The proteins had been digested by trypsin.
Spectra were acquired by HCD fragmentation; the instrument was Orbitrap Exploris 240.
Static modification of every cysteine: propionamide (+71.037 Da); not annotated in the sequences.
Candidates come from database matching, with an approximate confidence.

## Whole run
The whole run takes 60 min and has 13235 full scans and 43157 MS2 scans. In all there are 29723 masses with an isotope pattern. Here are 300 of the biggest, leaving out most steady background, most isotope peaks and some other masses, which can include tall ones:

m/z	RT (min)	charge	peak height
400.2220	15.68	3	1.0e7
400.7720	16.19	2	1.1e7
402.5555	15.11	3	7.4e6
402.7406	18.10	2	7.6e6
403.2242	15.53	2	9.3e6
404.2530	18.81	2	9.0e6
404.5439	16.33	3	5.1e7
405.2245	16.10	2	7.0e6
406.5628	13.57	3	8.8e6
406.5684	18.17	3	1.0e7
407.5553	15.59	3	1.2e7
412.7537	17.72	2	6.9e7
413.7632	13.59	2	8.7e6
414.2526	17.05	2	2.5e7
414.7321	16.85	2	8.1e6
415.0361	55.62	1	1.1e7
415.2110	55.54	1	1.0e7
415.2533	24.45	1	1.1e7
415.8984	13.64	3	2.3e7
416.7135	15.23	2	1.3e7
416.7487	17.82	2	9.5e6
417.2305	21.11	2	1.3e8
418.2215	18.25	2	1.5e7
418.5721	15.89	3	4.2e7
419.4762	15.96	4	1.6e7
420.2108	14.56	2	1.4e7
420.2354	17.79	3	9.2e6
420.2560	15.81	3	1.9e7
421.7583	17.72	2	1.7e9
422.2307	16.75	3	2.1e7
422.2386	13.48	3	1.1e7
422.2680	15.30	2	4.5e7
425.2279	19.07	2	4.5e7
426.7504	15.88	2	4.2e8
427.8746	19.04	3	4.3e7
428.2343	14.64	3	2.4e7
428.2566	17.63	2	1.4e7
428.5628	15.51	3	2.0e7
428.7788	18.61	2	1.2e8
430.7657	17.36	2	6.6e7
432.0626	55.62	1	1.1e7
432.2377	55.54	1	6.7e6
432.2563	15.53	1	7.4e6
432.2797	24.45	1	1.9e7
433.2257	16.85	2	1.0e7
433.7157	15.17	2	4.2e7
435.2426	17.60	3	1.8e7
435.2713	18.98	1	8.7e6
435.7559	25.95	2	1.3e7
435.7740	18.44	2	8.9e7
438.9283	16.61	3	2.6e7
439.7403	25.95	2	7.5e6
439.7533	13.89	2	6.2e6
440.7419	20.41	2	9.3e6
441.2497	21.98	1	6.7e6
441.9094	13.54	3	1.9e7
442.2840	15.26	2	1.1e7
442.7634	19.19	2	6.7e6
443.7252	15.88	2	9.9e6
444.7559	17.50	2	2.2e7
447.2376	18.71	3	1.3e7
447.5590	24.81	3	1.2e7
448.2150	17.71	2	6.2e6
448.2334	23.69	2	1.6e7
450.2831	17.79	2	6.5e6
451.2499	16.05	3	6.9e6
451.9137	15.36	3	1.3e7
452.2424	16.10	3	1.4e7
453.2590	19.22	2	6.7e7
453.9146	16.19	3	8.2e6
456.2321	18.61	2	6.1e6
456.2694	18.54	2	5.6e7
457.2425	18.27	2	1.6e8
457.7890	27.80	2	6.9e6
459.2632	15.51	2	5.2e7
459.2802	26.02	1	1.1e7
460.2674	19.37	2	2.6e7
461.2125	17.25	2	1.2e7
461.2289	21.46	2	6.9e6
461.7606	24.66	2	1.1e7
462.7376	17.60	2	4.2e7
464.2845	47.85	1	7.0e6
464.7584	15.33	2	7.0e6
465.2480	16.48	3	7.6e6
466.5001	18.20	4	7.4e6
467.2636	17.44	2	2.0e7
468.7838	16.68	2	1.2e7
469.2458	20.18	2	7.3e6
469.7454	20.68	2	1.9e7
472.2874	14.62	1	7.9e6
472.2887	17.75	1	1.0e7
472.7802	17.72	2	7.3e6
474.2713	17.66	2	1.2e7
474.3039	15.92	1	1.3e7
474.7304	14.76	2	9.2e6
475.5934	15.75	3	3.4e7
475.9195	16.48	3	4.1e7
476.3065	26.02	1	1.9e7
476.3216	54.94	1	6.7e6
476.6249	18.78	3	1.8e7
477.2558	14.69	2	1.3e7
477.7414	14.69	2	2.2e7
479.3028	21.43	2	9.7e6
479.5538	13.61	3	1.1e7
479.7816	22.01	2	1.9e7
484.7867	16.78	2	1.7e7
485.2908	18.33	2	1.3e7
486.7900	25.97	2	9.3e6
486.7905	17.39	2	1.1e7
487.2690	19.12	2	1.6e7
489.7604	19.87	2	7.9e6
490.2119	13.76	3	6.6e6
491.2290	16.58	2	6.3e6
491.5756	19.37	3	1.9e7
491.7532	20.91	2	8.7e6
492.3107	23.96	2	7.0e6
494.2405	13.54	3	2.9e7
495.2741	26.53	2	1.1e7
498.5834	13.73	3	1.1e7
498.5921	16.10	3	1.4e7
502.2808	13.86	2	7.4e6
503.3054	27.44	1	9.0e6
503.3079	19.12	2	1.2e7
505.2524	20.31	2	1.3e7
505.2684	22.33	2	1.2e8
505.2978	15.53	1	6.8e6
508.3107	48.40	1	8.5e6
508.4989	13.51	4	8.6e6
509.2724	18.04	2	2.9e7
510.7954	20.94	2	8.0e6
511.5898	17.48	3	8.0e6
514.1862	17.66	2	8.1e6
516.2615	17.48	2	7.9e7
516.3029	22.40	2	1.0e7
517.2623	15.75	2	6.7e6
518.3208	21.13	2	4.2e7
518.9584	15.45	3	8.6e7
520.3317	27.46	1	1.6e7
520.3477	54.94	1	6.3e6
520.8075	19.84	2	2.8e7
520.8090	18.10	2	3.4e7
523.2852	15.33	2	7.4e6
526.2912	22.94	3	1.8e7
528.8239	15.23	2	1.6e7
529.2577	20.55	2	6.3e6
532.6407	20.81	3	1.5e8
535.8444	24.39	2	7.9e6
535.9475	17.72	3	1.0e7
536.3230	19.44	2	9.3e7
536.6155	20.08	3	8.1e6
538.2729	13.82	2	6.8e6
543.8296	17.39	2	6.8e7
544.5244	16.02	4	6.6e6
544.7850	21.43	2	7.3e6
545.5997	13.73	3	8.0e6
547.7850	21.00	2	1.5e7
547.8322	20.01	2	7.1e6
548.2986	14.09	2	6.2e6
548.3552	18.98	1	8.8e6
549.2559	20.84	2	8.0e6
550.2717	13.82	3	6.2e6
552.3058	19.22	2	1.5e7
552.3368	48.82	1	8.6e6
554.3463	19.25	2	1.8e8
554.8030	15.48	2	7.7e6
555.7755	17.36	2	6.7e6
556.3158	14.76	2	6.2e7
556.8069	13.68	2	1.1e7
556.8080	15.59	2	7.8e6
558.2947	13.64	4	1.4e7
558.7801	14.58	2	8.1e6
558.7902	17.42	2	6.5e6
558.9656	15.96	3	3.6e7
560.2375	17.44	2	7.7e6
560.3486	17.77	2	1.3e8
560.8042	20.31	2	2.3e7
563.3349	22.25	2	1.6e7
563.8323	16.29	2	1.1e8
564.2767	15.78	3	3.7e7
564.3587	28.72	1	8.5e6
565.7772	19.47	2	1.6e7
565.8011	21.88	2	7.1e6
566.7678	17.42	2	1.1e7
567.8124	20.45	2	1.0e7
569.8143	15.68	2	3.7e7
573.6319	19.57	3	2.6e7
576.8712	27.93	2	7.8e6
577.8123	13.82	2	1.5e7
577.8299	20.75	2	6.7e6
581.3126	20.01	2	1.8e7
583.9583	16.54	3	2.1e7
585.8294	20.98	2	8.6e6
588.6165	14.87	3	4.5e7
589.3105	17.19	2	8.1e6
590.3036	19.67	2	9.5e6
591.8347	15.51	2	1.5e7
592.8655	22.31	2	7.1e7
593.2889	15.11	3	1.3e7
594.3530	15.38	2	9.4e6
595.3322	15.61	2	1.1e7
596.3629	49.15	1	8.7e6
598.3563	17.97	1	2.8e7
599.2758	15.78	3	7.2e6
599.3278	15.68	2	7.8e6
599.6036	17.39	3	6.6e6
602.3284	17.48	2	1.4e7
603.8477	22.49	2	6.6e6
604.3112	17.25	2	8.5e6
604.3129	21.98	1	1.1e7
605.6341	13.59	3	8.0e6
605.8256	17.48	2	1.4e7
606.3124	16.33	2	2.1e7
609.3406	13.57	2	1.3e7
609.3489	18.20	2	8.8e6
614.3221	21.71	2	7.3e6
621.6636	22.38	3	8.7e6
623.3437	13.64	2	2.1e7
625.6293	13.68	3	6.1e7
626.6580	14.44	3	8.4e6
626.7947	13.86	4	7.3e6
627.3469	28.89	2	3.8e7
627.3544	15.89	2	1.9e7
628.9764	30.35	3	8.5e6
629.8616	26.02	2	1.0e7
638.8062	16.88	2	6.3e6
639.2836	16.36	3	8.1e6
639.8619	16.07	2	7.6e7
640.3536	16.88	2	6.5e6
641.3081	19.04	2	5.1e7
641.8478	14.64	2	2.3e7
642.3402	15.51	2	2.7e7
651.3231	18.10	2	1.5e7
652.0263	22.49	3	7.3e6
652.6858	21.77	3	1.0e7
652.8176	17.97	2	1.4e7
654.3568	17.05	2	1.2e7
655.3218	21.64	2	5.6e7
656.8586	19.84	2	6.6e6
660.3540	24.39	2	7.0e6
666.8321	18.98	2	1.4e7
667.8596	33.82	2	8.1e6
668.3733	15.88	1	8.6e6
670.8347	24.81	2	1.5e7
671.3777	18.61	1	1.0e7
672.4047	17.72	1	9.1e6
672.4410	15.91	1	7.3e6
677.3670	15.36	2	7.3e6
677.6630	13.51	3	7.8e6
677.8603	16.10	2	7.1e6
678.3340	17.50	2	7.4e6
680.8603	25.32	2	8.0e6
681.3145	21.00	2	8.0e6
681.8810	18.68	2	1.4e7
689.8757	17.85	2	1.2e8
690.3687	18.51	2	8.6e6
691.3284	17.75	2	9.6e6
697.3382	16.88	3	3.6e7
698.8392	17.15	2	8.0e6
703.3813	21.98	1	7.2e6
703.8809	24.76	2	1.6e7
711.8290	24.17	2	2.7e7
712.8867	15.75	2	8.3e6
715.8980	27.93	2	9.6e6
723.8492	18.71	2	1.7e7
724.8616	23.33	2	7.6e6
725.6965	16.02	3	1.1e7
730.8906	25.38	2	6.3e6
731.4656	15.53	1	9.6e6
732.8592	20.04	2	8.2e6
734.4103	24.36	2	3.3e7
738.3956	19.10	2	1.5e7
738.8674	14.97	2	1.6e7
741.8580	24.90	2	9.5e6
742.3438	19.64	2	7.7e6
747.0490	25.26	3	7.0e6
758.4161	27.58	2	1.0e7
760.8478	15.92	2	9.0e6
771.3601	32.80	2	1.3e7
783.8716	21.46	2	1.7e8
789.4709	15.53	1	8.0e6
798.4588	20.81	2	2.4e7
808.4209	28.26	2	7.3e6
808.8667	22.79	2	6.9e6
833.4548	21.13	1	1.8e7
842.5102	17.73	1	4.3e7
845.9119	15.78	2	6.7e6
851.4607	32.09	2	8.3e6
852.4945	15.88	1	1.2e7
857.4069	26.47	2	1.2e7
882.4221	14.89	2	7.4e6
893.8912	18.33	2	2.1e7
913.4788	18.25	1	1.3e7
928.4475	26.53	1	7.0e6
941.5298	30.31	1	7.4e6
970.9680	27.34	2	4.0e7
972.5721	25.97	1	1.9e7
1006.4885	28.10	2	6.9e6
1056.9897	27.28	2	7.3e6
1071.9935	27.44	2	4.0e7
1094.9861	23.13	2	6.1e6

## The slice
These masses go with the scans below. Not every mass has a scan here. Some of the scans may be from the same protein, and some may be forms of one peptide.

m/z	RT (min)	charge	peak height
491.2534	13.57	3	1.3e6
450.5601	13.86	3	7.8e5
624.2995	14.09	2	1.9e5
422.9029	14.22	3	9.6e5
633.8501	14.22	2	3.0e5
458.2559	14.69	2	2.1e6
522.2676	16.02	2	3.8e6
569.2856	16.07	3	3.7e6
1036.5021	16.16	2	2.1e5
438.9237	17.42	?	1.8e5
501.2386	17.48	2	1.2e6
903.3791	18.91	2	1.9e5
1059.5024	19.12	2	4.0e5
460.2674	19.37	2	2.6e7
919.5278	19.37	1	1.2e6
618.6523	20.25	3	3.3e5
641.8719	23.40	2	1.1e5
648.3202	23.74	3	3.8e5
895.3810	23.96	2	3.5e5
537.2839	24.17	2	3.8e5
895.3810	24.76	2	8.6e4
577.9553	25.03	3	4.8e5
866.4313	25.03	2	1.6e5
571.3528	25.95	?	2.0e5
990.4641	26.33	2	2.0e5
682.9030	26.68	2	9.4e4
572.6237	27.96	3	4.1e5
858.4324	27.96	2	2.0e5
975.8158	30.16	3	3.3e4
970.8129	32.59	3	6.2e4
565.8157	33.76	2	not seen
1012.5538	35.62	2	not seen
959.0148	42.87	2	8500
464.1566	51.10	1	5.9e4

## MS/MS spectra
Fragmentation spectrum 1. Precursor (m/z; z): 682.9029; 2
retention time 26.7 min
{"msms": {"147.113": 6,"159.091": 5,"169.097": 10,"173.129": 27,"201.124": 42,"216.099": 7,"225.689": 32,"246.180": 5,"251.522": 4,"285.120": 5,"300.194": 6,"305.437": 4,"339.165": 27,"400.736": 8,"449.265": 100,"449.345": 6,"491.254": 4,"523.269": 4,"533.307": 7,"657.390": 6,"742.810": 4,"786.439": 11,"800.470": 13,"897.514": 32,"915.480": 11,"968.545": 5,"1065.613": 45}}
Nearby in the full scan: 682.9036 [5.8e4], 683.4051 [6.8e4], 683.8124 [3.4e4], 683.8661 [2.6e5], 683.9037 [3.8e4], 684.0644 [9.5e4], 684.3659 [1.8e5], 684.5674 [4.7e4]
Peptide call: SIVPAPPLVACVK
Confidence in the match: confident
Ion assignments: y1 147.113, y2 246.180, y7 800.470, y7 2+ 400.736, y8 897.514, y8 2+ 449.265, y9 968.545, y10 1065.613, y10 2+ 533.307, b2 201.124, b3 300.194, a2 173.129, internal PA 169.097

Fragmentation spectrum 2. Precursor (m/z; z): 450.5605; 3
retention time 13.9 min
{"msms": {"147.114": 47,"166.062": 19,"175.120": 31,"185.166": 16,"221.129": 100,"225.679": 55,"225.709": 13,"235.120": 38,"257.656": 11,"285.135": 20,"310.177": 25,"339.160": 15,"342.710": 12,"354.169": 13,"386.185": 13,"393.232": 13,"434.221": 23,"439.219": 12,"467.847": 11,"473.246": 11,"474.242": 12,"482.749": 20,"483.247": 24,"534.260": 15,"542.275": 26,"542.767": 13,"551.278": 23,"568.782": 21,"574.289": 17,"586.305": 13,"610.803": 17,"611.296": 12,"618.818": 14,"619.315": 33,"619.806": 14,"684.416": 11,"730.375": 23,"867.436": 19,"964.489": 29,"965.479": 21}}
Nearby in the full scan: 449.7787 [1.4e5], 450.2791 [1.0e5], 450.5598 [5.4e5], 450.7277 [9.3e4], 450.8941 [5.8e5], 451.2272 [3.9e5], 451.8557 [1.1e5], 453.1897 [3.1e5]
Peptide call: TFHPHGVTYYK
Confidence in the match: confident
Ion assignments: y1 147.114, y2 310.177, y3 473.246, y4 574.289, y6 730.375, y7 867.436, y7 2+ 434.221, y8 964.489, y8 2+ 482.749, y9 2+ 551.278, b3 386.185, b6 2+ 339.160, b8 2+ 439.219, y8-NH3 2+ 474.242, y9-H2O 2+ 542.275, y9-NH3 2+ 542.767, a2 221.129, internal HP 235.120, internal FH 285.135, y8 2+ isotope 483.247

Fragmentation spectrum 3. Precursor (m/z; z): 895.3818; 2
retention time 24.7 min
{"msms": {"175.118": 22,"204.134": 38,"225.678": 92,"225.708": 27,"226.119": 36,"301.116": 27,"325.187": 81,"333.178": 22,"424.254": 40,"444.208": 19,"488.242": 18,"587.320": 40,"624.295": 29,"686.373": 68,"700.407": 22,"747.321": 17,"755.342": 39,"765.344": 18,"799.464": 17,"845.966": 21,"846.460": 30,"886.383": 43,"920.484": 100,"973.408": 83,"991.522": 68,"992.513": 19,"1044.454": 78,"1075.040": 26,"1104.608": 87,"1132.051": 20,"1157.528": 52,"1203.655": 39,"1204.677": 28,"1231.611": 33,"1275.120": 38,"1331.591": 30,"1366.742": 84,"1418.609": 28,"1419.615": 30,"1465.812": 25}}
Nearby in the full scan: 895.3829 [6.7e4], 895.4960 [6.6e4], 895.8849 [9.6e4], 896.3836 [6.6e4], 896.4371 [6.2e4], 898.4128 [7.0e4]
Peptide call: ADGQSCLASMMYQEGK
Confidence in the match: confident
Ion assignments: y2 204.134, y3 333.178, y5 624.295, y6 755.342, y7 886.383, y8 973.408, y9 1044.454, y10 1157.528, y11 1331.591, y12 1418.609, y4-NH3 444.208, internal DGQ 301.116, y12 isotope 1419.615

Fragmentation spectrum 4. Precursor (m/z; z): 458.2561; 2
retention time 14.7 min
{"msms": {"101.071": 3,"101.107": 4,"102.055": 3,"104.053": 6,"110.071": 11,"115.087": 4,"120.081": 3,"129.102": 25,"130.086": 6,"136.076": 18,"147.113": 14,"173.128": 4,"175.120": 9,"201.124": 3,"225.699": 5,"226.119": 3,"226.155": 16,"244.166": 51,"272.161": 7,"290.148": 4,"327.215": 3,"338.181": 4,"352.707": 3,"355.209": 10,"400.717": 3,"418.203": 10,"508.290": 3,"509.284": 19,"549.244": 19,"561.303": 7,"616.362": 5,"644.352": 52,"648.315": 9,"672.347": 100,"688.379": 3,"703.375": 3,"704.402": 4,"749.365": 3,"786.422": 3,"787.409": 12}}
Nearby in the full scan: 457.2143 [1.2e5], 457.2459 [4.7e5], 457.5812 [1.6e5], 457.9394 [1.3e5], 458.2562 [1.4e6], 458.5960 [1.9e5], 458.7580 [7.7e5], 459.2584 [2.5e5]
Peptide call: (fo)-AVRPGYPK
Confidence in the match: fairly confident
Source protein: Vitronectin (Vtn, P29788)
Ion assignments: y1 147.113, y2 244.166, y5 561.303, b3 355.209, b5 509.284, b6 672.347, y1-H2O 129.102, y1-NH3 130.086, y2-H2O 226.155, b3-NH3 338.181, a3 327.215, a6 644.352, imm K 101.107, imm Y 136.076

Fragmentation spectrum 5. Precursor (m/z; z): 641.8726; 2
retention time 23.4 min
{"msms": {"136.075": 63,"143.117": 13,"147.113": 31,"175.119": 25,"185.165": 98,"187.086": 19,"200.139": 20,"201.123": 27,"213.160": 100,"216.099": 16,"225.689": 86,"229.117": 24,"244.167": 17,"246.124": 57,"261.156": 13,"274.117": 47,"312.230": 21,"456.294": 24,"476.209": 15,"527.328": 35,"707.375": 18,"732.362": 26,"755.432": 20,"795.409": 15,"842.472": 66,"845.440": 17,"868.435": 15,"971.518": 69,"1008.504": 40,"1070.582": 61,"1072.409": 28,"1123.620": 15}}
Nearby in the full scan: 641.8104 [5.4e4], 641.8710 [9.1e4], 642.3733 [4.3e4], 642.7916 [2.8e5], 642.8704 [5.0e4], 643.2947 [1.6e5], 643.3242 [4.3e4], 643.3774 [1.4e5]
Peptide call: VLVESDIAPIAR
Confidence in the match: confident
Ion assignments: y1 175.119, y4 456.294, y5 527.328, y7 755.432, y8 842.472, y9 971.518, y10 1070.582, b2 213.160, b3 312.230, a2 185.165, internal VE-CO 201.123, internal VE 229.117

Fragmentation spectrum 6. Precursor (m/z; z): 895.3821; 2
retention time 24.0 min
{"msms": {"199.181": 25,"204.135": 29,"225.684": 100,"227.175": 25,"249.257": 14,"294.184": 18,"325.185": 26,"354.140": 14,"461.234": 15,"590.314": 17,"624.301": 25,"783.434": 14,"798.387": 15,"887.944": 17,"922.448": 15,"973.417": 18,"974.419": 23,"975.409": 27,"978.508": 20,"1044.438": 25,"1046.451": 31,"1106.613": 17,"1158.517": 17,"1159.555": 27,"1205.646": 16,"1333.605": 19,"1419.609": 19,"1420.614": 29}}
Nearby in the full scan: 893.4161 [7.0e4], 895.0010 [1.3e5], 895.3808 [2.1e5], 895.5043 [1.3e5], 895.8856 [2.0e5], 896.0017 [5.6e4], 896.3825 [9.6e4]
The same precursor as scan 3. Shared peaks include that scan's y2, y5, y8 and y9.
Peptide call: ADGQSCLASMMYQEGK
Confidence in the match: fairly confident
Ion assignments: y2 204.135, y4 461.234, y5 624.301, y8 973.417, y9 1044.438, b4-H2O 354.140

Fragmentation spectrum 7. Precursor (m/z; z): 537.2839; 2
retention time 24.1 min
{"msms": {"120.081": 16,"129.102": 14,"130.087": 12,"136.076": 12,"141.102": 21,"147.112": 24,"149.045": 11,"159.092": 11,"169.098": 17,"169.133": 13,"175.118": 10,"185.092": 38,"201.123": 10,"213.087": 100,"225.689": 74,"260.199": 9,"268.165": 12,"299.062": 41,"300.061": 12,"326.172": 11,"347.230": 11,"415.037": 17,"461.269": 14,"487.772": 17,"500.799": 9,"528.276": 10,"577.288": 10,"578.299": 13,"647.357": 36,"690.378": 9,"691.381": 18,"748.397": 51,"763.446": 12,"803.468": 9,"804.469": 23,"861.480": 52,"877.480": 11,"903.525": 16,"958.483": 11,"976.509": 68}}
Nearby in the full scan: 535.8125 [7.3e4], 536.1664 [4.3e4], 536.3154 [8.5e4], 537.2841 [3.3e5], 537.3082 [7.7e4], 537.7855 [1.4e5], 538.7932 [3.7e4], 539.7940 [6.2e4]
Peptide call: PDLTWNSLK
Confidence in the match: confident
Ion assignments: y1 147.112, y2 260.199, y3 347.230, y4 461.269, y5 647.357, y6 748.397, y7 861.480, y8 976.509, b2 213.087, b3 326.172, y1-H2O 129.102, y1-NH3 130.087, a2 185.092, precursor-H2O 2+ 528.276, internal SL 201.123, imm W 159.092

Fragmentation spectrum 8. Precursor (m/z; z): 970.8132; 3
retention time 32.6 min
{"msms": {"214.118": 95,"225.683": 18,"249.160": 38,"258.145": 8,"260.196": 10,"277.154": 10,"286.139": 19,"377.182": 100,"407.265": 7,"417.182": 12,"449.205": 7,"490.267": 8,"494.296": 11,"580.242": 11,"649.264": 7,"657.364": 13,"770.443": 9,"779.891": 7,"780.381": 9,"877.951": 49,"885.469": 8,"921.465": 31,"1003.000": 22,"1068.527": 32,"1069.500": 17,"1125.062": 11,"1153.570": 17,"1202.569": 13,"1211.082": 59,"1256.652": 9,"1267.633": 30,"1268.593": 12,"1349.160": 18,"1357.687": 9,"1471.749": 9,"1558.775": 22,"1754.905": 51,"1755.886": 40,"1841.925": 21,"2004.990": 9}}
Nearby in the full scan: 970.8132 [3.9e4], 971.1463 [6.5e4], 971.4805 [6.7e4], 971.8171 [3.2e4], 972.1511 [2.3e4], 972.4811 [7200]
Peptide call: NVYIN(deam)GIMYSPVSNTNEKDIYSFLK
Confidence in the match: confident
Ion assignments: y2 260.196, y3 407.265, y4 494.296, y5 657.364, y6 770.443, y7 885.469, y10 1256.652, y11 1357.687, y12 1471.749, y13 1558.775, y13 2+ 779.891, y15 1754.905, y15 2+ 877.951, y16 1841.925, y16 2+ 921.465, y17 2004.990, y17 2+ 1003.000, y18 2+ 1068.527, y19 2+ 1125.062, y20 2+ 1153.570, y21 2+ 1211.082, y22 2+ 1267.633, y23 2+ 1349.160, b2 214.118, b3 377.182, b4 490.267, b9 1069.500, y21-NH3 2+ 1202.569, internal YI-CO 249.160, internal EK 258.145, internal YI 277.154, internal IN(deam)G 286.139, internal N(deam)GIM 417.182, internal YIN(deam)G 449.205

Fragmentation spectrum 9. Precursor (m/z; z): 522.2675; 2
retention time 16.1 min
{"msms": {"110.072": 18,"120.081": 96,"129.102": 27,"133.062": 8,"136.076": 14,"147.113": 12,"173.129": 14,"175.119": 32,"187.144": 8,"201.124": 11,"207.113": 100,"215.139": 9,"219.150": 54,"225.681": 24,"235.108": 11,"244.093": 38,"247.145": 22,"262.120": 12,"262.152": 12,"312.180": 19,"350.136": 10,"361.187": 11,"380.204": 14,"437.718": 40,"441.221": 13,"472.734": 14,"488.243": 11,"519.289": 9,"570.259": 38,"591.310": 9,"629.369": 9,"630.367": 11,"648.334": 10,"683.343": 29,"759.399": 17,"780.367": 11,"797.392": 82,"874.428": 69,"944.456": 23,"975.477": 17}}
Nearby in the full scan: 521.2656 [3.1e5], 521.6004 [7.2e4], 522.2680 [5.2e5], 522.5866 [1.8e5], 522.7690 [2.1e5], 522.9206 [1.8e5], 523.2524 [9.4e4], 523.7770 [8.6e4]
Peptide call: VFNLEEHR
Confidence in the match: confident
Ion assignments: y1 175.119, y2 312.180, y3 441.221, y4 570.259, y5 683.343, y6 797.392, y7 944.456, y7 2+ 472.734, b2 247.145, b3 361.187, y6-NH3 780.367, a2 219.150, internal FN 262.120, imm H 110.072, imm F 120.081
Likely interfering peptide: SFDQLTPEESKER, charge 3, m/z 522.59; its peaks: b2 235.108, b3 350.136, y4 519.289, y5 648.334, y7 874.428, y8 975.477

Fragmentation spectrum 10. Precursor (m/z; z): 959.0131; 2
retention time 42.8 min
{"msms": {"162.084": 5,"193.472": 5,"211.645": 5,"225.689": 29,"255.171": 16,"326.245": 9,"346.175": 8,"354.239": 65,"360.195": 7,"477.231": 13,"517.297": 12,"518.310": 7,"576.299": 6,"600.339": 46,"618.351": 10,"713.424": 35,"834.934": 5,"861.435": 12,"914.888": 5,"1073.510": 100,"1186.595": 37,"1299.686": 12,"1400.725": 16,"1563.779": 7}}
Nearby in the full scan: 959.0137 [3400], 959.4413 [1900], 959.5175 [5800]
Peptide call: (fo)-LLVYTILPDGEVVGDSAK
Confidence in the match: fairly confident
Ion assignments: y5 477.231, y6 576.299, y9 861.435, y11 1073.510, y12 1186.595, y13 1299.686, y14 1400.725, y15 1563.779, b2 255.171, b3 354.239, b4 517.297, b5 618.351, b5-H2O 600.339, b6-H2O 713.424, a3 326.245

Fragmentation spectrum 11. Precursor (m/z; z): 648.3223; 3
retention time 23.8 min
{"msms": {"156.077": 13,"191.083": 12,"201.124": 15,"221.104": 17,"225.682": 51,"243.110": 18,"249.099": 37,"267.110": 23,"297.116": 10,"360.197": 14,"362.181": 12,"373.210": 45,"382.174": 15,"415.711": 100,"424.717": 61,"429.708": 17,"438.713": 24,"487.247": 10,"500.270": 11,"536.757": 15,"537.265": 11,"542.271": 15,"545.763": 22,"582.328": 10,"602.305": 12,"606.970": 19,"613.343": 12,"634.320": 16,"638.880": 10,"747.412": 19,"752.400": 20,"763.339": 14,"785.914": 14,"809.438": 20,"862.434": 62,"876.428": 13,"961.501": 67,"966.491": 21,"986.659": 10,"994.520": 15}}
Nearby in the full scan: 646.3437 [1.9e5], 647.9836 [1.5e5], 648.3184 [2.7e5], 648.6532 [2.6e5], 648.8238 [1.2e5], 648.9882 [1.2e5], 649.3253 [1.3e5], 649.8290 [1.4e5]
Peptide call: no reliable match

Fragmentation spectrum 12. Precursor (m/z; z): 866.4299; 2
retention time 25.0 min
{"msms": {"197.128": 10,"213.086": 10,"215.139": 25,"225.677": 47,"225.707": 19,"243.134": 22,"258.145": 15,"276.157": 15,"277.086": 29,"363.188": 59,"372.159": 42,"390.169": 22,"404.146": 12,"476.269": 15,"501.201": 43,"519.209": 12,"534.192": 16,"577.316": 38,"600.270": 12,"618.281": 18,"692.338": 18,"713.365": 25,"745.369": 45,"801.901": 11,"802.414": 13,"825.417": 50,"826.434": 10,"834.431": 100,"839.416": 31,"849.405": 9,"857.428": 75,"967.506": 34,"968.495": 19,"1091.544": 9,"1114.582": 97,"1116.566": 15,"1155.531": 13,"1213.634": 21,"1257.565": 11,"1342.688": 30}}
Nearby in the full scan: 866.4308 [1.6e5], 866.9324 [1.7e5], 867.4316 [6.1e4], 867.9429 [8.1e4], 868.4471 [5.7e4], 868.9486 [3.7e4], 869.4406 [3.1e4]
Peptide call: ELM(ox)EVFKFDTISEK
Confidence in the match: confident
Ion assignments: y2 276.157, y3 363.188, y4 476.269, y5 577.316, y6 692.338, y7 839.416, y8 967.506, y9 1114.582, y10 1213.634, y11 1342.688, y12 2+ 745.369, y13 2+ 801.901, b2 243.134, b3 390.169, b4 519.209, b5 618.281, b9 1155.531, y2-H2O 258.145, y12-CH4SO 2+ 713.365, b3-H2O 372.159, b4-H2O 501.201, b5-H2O 600.270, b9-CH4SO 1091.544, a2 215.139, precursor-CH4SO 2+ 834.431, precursor-H2O 2+ 857.428, internal M(ox)E 277.086

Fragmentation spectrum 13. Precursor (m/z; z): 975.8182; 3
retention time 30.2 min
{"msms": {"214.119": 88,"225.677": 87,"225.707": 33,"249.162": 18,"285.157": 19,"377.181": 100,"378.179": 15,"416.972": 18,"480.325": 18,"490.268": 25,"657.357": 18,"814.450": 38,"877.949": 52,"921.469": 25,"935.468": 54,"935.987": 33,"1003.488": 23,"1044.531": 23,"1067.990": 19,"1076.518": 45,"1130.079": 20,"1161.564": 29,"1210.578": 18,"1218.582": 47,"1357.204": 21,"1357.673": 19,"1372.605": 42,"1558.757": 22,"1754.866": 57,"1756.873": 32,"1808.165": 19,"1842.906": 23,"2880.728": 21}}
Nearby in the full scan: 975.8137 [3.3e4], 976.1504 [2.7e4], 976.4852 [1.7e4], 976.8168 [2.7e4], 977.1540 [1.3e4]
Compared with scan 8, this peptide measures about 15.01 Da heavier. Recurring here: that scan's b2, b3, b4, y5, y11, y13, y15 2+ and y16 2+. Shifted by that mass, divided by the ion's charge: scan 8's y21 2+ to 1218.582.
Peptide call: NVYINGIM(ox)YSPVSNTNEKDIYSFLK
Confidence in the match: fairly confident
Ion assignments: y5 657.357, y11 1357.673, y13 1558.757, y15 1754.866, y15 2+ 877.949, y16 2+ 921.469, y18 2+ 1076.518, y20 2+ 1161.564, y21 2+ 1218.582, b2 214.119, b3 377.181, b4 490.268, y18-NH3 2+ 1067.990, internal ING 285.157

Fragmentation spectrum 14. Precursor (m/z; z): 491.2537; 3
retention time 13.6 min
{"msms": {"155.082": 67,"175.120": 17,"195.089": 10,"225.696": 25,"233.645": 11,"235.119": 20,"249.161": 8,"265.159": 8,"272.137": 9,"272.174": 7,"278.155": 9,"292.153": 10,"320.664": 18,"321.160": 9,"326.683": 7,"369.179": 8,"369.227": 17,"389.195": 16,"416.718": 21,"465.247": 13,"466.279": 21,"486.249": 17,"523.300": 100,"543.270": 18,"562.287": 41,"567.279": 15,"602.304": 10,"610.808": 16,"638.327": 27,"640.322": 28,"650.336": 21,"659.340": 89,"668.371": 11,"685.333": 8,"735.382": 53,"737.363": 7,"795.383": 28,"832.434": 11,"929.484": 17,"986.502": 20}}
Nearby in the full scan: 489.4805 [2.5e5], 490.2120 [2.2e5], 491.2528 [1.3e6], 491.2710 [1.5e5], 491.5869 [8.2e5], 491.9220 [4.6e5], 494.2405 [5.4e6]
Peptide call: GPPPHGPPPDGPPPR
Confidence in the match: confident
Ion assignments: y1 175.120, y2 272.174, y3 369.227, y4 466.279, y4 2+ 233.645, y5 523.300, y6 638.327, y7 735.382, y8 832.434, y8 2+ 416.718, y9 929.484, y9 2+ 465.247, y10 986.502, y11 2+ 562.287, y12 2+ 610.808, y13 2+ 659.340, b2 155.082, b5 486.249, b6 543.270, b6 2+ 272.137, b7 640.322, b7 2+ 320.664, y12-NH3 2+ 602.304, y13-H2O 2+ 650.336, internal HG 195.089, internal PH 235.119, internal PPHG 389.195

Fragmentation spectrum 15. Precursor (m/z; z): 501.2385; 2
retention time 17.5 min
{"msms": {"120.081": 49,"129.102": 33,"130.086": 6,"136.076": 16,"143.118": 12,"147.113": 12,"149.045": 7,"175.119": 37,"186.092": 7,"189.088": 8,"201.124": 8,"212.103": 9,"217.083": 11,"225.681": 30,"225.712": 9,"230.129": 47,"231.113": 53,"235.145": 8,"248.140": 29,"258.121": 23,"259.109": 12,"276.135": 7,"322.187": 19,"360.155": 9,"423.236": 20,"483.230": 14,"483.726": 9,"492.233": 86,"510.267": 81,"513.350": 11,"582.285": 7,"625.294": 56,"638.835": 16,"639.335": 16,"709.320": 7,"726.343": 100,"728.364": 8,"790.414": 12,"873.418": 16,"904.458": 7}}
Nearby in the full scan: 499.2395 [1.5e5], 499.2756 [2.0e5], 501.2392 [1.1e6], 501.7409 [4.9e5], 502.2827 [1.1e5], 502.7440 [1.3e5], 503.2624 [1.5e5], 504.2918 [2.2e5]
Peptide call: QFTDSTFR
Confidence in the match: confident
Ion assignments: y1 175.119, y2 322.187, y3 423.236, y4 510.267, y5 625.294, y6 726.343, y7 873.418, b2 276.135, y6-NH3 709.320, b2-H2O 258.121, b2-NH3 259.109, b3-NH3 360.155, a2 248.140, precursor-H2O 2+ 492.233, internal ST 189.088, internal TD 217.083, imm F 120.081

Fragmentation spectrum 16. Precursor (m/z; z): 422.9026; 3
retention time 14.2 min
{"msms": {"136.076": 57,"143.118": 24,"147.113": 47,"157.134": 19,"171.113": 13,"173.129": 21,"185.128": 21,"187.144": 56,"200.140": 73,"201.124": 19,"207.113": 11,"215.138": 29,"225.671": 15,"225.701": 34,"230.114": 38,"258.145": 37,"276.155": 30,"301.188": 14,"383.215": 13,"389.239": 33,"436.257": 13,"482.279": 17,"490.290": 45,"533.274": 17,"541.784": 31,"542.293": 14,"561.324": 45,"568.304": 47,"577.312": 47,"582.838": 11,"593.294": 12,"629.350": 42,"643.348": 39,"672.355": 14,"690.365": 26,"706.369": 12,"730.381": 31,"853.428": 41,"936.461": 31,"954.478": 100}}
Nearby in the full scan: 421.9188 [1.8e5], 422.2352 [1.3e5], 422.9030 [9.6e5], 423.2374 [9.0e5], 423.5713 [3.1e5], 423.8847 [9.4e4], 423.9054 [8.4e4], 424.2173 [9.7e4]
Peptide call: IAKTYEATLEK
Confidence in the match: confident
Ion assignments: y1 147.113, y2 276.155, y3 389.239, y4 490.290, y5 561.324, y6 690.365, y7 853.428, y8 954.478, y9 2+ 541.784, y10 2+ 577.312, b2 185.128, b6 706.369, y2-H2O 258.145, y6-H2O 672.355, y8-H2O 936.461, y9-NH3 2+ 533.274, y10-H2O 2+ 568.304, a2 157.134, internal TL-CO 187.144, internal AK 200.140, internal TL 215.138, internal AKT 301.188, imm Y 136.076

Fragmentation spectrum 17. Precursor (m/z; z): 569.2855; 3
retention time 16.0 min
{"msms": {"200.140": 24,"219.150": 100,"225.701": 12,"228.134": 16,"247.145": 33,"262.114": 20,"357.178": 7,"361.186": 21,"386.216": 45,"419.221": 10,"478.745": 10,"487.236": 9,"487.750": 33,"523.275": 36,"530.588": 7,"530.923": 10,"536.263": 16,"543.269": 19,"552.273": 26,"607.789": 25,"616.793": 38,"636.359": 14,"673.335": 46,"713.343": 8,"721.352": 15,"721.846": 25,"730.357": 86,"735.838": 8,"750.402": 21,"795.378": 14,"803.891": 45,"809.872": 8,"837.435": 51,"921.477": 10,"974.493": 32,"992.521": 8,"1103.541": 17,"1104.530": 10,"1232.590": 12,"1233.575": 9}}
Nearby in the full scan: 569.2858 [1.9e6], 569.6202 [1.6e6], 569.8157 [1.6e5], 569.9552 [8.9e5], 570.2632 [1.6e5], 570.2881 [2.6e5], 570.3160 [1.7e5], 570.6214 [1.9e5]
Peptide call: unidentified

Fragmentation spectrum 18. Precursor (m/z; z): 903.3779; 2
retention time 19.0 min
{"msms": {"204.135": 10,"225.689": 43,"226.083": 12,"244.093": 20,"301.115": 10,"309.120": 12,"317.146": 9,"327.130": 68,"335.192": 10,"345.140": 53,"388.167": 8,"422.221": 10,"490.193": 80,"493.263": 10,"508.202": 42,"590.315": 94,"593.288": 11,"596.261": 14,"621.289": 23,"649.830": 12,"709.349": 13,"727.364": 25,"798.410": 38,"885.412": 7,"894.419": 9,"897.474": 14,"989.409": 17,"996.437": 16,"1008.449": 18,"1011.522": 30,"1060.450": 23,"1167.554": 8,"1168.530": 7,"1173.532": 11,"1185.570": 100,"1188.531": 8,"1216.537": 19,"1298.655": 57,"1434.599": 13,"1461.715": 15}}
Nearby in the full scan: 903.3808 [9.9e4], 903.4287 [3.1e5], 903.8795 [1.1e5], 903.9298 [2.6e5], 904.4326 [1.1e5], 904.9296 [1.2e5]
Against scan 6, the neutral mass is about 15.99 Da heavier. Shared peaks include scan 6's y2. Shifted by that mass: scan 6's y8 to 989.409, y9 to 1060.450.
Peptide call: ADGQSCLASMM(ox)YQEGK
Confidence in the match: tentative
Close rivals: ADGQSCLASM(ox)MYQEGK (doubtful)
The doubt is over which residue is modified.
Ion assignments for the leading candidate: y2 204.135, y8 989.409, y9 1060.450, y10 1173.532, y12 1434.599, b3 244.093, b3-H2O 226.083

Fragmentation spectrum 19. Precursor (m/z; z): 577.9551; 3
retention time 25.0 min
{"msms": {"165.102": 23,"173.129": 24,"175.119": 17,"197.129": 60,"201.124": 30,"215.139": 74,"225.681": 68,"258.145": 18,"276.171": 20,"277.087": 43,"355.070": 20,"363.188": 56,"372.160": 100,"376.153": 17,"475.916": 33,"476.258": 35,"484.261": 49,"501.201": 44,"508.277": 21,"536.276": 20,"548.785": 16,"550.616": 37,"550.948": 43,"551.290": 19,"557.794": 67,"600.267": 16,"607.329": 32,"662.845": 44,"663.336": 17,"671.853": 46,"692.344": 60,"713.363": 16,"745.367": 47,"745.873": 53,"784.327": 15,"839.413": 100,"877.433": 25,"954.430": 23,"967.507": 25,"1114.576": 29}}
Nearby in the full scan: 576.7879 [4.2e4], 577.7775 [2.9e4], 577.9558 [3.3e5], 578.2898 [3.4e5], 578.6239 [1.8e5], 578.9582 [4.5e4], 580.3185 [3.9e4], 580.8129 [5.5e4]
Same neutral mass as scan 12, in a different charge state and at about the same time. Recurring here: scan 12's y3, y6, y7, y8, y9 and y12 2+.
Peptide call: ELM(ox)EVFKFDTISEK
Confidence in the match: confident
Ion assignments: y3 363.188, y6 692.344, y7 839.413, y8 967.507, y8 2+ 484.261, y9 1114.576, y9 2+ 557.794, y10 2+ 607.329, y11 2+ 671.853, y12 2+ 745.367, y2-H2O 258.145, y9-H2O 2+ 548.785, y11-H2O 2+ 662.845, y11-NH3 2+ 663.336, y12-CH4SO 2+ 713.363, b3-H2O 372.160, b4-H2O 501.201, b5-H2O 600.267, a2 215.139, internal IS-CO 173.129, internal IS 201.124, internal FK 276.171, internal M(ox)E 277.087, internal M(ox)EV 376.153, y12 2+ isotope 745.873

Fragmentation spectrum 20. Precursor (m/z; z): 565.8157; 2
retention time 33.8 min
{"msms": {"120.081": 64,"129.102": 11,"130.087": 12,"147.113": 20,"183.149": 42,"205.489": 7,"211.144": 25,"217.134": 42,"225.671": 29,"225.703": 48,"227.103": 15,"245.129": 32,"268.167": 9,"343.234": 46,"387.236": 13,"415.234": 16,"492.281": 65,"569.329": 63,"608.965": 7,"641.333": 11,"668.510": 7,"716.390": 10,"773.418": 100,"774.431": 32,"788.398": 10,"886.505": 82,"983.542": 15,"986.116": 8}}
Peptide call: FPLGFPEPVK
Confidence in the match: confident
Ion assignments: y1 147.113, y3 343.234, y5 569.329, y7 773.418, y8 886.505, y9 2+ 492.281, b2 245.129, b4 415.234, b7 788.398, y1-H2O 129.102, y1-NH3 130.087, a2 217.134, a4 387.236, internal PL-CO 183.149, internal PL 211.144, internal PE 227.103, internal PLG 268.167, internal PLGFPE 641.333, imm F 120.081

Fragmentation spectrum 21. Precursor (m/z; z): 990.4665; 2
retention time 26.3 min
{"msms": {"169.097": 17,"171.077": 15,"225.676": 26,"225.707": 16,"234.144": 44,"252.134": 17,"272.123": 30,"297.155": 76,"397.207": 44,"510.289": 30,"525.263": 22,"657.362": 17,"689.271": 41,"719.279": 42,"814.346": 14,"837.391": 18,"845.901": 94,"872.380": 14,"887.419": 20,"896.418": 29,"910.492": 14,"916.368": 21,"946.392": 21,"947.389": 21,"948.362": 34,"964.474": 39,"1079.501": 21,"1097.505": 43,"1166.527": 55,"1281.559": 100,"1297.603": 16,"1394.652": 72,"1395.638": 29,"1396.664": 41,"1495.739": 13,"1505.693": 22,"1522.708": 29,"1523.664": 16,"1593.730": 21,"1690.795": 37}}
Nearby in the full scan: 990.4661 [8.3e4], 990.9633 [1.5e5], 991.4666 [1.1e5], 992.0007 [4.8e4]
Peptide call: STTPAQLDSDGSYFLYSK
Confidence in the match: confident
Ion assignments: y2 234.144, y3 397.207, y4 510.289, y5 657.362, y8 964.474, y9 1079.501, y10 1166.527, y11 1281.559, y12 1394.652, y13 1522.708, y14 1593.730, y15 1690.795, y15 2+ 845.901, y16 2+ 896.418, y13-NH3 1505.693, y15-NH3 2+ 837.391, y16-H2O 2+ 887.419, b2-H2O 171.077, b3-H2O 272.123, internal PA 169.097, internal PAQ 297.155, internal PAQLD 525.263

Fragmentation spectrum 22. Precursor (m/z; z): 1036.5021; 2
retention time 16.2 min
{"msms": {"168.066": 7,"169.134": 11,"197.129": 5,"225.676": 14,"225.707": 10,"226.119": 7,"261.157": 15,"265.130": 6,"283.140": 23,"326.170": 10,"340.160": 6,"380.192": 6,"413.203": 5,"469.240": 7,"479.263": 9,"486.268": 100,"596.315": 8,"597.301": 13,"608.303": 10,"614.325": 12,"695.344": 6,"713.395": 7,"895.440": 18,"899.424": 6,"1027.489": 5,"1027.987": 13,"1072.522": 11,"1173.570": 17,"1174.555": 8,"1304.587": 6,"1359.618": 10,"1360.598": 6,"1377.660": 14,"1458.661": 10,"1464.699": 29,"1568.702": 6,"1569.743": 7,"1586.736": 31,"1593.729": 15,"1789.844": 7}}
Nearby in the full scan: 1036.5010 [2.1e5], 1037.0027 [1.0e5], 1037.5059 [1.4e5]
Peptide call: D(-h2o)GKPVESGFTTEEVQPQNK
Confidence in the match: fairly confident
Ion assignments: y2 261.157, y4 486.268, y5 614.325, y6 713.395, y9 1072.522, y10 1173.570, y12 1377.660, y13 1464.699, y14 1593.729, y16 1789.844, y16 2+ 895.440, b3 283.140, b4 380.192, b5 479.263, b6 608.303, b7 695.344, b9 899.424, b13 1359.618, b14 1458.661, b15 1586.736, y4-NH3 469.240, y5-NH3 597.301, b3-H2O 265.130, b15-H2O 1568.702, precursor-H2O 2+ 1027.489, precursor-NH3 2+ 1027.987, internal PV-CO 169.134, internal PV 197.129, internal QP 226.119, internal PVE 326.170, internal PQN 340.160, internal PVES 413.203

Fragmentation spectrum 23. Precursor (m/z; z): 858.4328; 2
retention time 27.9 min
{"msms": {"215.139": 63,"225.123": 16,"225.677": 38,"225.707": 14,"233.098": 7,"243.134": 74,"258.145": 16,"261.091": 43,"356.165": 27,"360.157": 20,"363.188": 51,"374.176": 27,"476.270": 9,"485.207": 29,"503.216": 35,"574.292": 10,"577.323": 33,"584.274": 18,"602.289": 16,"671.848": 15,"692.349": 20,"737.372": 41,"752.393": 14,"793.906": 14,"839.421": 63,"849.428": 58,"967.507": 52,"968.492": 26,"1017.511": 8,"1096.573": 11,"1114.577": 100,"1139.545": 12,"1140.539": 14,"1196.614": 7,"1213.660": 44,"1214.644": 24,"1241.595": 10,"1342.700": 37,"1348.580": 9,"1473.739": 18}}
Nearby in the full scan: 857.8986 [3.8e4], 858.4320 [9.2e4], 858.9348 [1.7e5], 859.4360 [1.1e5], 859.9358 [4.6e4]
Compared with scan 19, the neutral mass is about 15.99 Da lighter. Recurring here: scan 19's y3, y6, y7, y8, y9 and y11 2+. Moved by the same mass, divided by the ion's charge: scan 19's y12 2+ to 737.372.
Peptide call: ELMEVFKFDTISEK
Confidence in the match: confident
Ion assignments: y3 363.188, y4 476.270, y5 577.323, y6 692.349, y7 839.421, y8 967.507, y9 1114.577, y10 1213.660, y11 1342.700, y11 2+ 671.848, y12 1473.739, y12 2+ 737.372, y13 2+ 793.906, b2 243.134, b3 374.176, b4 503.216, b5 602.289, b9 1139.545, y2-H2O 258.145, y9-H2O 1096.573, y10-NH3 1196.614, b2-H2O 225.123, b3-H2O 356.165, b4-H2O 485.207, b5-H2O 584.274, a2 215.139, a5 574.292, precursor-H2O 2+ 849.428, internal ME-CO 233.098, internal ME 261.091, internal MEV 360.157, b9 isotope 1140.539

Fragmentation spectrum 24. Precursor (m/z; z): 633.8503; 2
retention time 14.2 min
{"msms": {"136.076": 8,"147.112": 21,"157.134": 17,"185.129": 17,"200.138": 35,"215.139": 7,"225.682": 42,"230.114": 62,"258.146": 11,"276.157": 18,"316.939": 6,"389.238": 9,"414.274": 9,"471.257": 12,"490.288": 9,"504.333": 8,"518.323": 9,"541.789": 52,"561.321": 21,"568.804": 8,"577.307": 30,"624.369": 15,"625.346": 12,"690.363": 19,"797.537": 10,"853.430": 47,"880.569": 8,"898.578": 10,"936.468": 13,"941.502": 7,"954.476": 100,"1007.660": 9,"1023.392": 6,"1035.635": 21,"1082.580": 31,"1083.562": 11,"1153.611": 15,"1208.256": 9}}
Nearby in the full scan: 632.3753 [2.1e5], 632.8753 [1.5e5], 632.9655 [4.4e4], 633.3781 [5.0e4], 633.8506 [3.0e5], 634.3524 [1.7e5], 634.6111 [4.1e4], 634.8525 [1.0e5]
The same neutral mass as scan 16, in a different charge state and at about the same time. Shared peaks include scan 16's y3, y4, y5, y6, y7, y8, y9 2+ and y10 2+.
Peptide call: IAKTYEATLEK
Confidence in the match: confident
Ion assignments: y1 147.112, y2 276.157, y3 389.238, y4 490.288, y5 561.321, y6 690.363, y7 853.430, y8 954.476, y9 1082.580, y9 2+ 541.789, y10 1153.611, y10 2+ 577.307, b2 185.129, b4 414.274, y2-H2O 258.146, y8-H2O 936.468, y10-NH3 2+ 568.804, a2 157.134, precursor-NH3 2+ 625.346, internal AK 200.138, internal TL 215.139, imm Y 136.076

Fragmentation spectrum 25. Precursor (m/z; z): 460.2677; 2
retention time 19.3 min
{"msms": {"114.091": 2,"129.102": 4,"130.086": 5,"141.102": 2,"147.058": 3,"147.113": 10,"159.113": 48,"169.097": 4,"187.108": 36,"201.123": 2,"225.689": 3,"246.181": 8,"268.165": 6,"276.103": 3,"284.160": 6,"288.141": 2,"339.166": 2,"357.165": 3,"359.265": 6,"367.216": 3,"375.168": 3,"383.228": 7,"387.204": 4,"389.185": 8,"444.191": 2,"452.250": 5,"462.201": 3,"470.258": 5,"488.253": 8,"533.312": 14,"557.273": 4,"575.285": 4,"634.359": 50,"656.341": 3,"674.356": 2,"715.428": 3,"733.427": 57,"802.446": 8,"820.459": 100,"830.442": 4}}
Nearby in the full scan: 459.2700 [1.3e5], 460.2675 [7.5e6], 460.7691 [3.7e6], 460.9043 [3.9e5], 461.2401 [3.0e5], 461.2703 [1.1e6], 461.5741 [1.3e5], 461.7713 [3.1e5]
Peptide call: VSVTCLVK
Confidence in the match: confident
Ion assignments: y1 147.113, y2 246.181, y3 359.265, y4 533.312, y5 634.359, y6 733.427, y6 2+ 367.216, y7 820.459, b2 187.108, b6 674.356, y1-H2O 129.102, y1-NH3 130.086, y7-H2O 802.446, b2-H2O 169.097, b3-H2O 268.165, b6-H2O 656.341, a2 159.113, internal VT 201.123, internal TC 276.103, internal VTC 375.168, internal CLV 387.204, internal TCL 389.185, internal SVTC 462.201, internal VTCL 488.253

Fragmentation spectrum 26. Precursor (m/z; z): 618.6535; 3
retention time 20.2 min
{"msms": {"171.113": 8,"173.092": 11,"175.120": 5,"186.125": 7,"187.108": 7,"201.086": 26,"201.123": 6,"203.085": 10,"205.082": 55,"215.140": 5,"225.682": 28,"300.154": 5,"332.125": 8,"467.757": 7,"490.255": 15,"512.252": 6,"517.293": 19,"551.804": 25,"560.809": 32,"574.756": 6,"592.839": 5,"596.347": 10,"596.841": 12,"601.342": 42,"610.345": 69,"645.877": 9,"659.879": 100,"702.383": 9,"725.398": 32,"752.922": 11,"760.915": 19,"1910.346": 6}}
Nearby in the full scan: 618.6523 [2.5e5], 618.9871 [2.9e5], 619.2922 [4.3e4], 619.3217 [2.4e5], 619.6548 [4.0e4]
Peptide call: LSGKPTHVNVSVVMAEAD
Confidence in the match: confident
Ion assignments: y2 205.082, b2 201.123, b9 2+ 467.757, b10 2+ 517.293, b11 2+ 560.809, b12 2+ 610.345, b13 2+ 659.879, b14 2+ 725.398, b15 2+ 760.915, b11-H2O 2+ 551.804, b12-H2O 2+ 601.342, internal AE-CO 173.092, internal GK 186.125, internal VS 187.108, internal AE 201.086, internal MA 203.085, internal MAE 332.125

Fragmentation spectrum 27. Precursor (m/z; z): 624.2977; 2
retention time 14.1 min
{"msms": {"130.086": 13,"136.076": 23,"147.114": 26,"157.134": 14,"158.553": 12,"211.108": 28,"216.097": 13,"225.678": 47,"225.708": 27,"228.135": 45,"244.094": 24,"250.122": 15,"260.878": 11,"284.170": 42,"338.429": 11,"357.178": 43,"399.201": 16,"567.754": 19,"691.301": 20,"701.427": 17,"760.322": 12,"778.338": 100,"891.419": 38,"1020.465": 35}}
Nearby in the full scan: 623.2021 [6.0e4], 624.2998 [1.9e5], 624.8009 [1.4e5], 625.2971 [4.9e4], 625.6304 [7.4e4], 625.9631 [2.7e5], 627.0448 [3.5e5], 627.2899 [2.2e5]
Peptide call: LNEISYEDHK
Confidence in the match: confident
Ion assignments: y1 147.114, y2 284.170, y3 399.201, y5 691.301, y6 778.338, y7 891.419, y8 1020.465, y9 2+ 567.754, b2 228.135, b3 357.178, y1-NH3 130.086, y6-H2O 760.322, b2-NH3 211.108, internal NE-CO 216.097, internal NE 244.094, imm Y 136.076

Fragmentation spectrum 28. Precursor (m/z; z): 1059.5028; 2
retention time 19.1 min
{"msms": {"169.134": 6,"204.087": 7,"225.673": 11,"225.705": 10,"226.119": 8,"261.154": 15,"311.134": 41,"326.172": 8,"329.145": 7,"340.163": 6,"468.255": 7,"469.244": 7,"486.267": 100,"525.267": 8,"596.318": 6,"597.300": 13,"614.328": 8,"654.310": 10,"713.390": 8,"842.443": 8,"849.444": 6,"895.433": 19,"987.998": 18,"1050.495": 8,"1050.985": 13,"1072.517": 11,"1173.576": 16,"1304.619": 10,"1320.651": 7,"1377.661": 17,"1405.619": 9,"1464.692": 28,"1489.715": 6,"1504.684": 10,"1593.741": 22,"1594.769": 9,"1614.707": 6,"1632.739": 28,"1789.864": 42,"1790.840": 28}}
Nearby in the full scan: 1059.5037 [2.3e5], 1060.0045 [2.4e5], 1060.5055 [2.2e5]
Against scan 22, the neutral mass is about 46.00 Da heavier. The peaks in common include scan 22's y6, y9, y10, y12, y13, y14, y16 and y16 2+. Shifted by that mass: that scan's b3 to 329.145, b5 to 525.267, b6 to 654.310, b13 to 1405.619, b14 to 1504.684.
Peptide call: (fo)-DGKPVESGFTTEEVQPQNK
Confidence in the match: fairly confident
Ion assignments: y2 261.154, y4 486.267, y5 614.328, y6 713.390, y7 842.443, y9 1072.517, y10 1173.576, y11 1320.651, y12 1377.661, y13 1464.692, y14 1593.741, y16 1789.864, y16 2+ 895.433, y18 2+ 987.998, b3 329.145, b5 525.267, b6 654.310, b13 1405.619, b14 1504.684, b15 1632.739, y4-H2O 468.255, y4-NH3 469.244, y5-NH3 597.300, b3-H2O 311.134, b15-H2O 1614.707, precursor-H2O 2+ 1050.495, precursor-NH3 2+ 1050.985, internal QP 226.119, internal PVE 326.172, internal PQN 340.163

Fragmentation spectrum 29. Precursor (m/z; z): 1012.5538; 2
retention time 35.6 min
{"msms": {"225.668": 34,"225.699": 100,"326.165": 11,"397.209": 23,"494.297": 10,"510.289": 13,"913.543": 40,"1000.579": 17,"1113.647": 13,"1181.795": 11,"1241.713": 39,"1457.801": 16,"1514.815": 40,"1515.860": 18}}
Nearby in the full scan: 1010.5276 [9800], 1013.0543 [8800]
Peptide call: PLDALGSEGALSPGGLTSLLR
Confidence in the match: fairly confident
Ion assignments: y9 913.543, y10 1000.579, y11 1113.647, y13 1241.713, y15 1457.801, y16 1514.815, b3 326.165, b4 397.209, b5 510.289

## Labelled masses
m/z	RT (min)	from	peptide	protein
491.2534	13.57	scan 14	GPPPHGPPPDGPPPR	-
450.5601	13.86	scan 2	TFHPHGVTYYK	-
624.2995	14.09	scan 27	LNEISYEDHK	-
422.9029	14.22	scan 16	IAKTYEATLEK	-
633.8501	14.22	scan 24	IAKTYEATLEK	-
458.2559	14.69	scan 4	(fo)-AVRPGYPK	Vtn
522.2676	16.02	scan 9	VFNLEEHR	-
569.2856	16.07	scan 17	unknown	-
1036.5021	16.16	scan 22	D(-h2o)GKPVESGFTTEEVQPQNK	-
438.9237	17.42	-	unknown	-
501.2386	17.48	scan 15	QFTDSTFR	-
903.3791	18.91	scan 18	ADGQSCLASMM(ox)YQEGK (site uncertain)	-
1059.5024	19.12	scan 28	(fo)-DGKPVESGFTTEEVQPQNK	-
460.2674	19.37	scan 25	VSVTCLVK	-
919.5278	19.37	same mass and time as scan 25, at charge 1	VSVTCLVK	-
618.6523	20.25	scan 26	LSGKPTHVNVSVVMAEAD	-
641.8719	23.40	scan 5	VLVESDIAPIAR	-
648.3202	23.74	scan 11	unknown	-
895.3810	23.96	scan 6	ADGQSCLASMMYQEGK	-
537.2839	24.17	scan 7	PDLTWNSLK	-
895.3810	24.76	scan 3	ADGQSCLASMMYQEGK	-
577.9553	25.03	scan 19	ELM(ox)EVFKFDTISEK	-
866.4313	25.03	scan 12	ELM(ox)EVFKFDTISEK	-
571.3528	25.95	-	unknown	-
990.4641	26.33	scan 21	STTPAQLDSDGSYFLYSK	-
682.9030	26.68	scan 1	SIVPAPPLVACVK	-
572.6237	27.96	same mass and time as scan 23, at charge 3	ELMEVFKFDTISEK	-
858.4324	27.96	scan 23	ELMEVFKFDTISEK	-
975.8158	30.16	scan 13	NVYINGIM(ox)YSPVSNTNEKDIYSFLK	-
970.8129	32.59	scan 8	NVYIN(deam)GIMYSPVSNTNEKDIYSFLK	-
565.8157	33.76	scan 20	FPLGFPEPVK	-
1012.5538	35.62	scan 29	PLDALGSEGALSPGGLTSLLR	-
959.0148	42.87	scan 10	(fo)-LLVYTILPDGEVVGDSAK	-
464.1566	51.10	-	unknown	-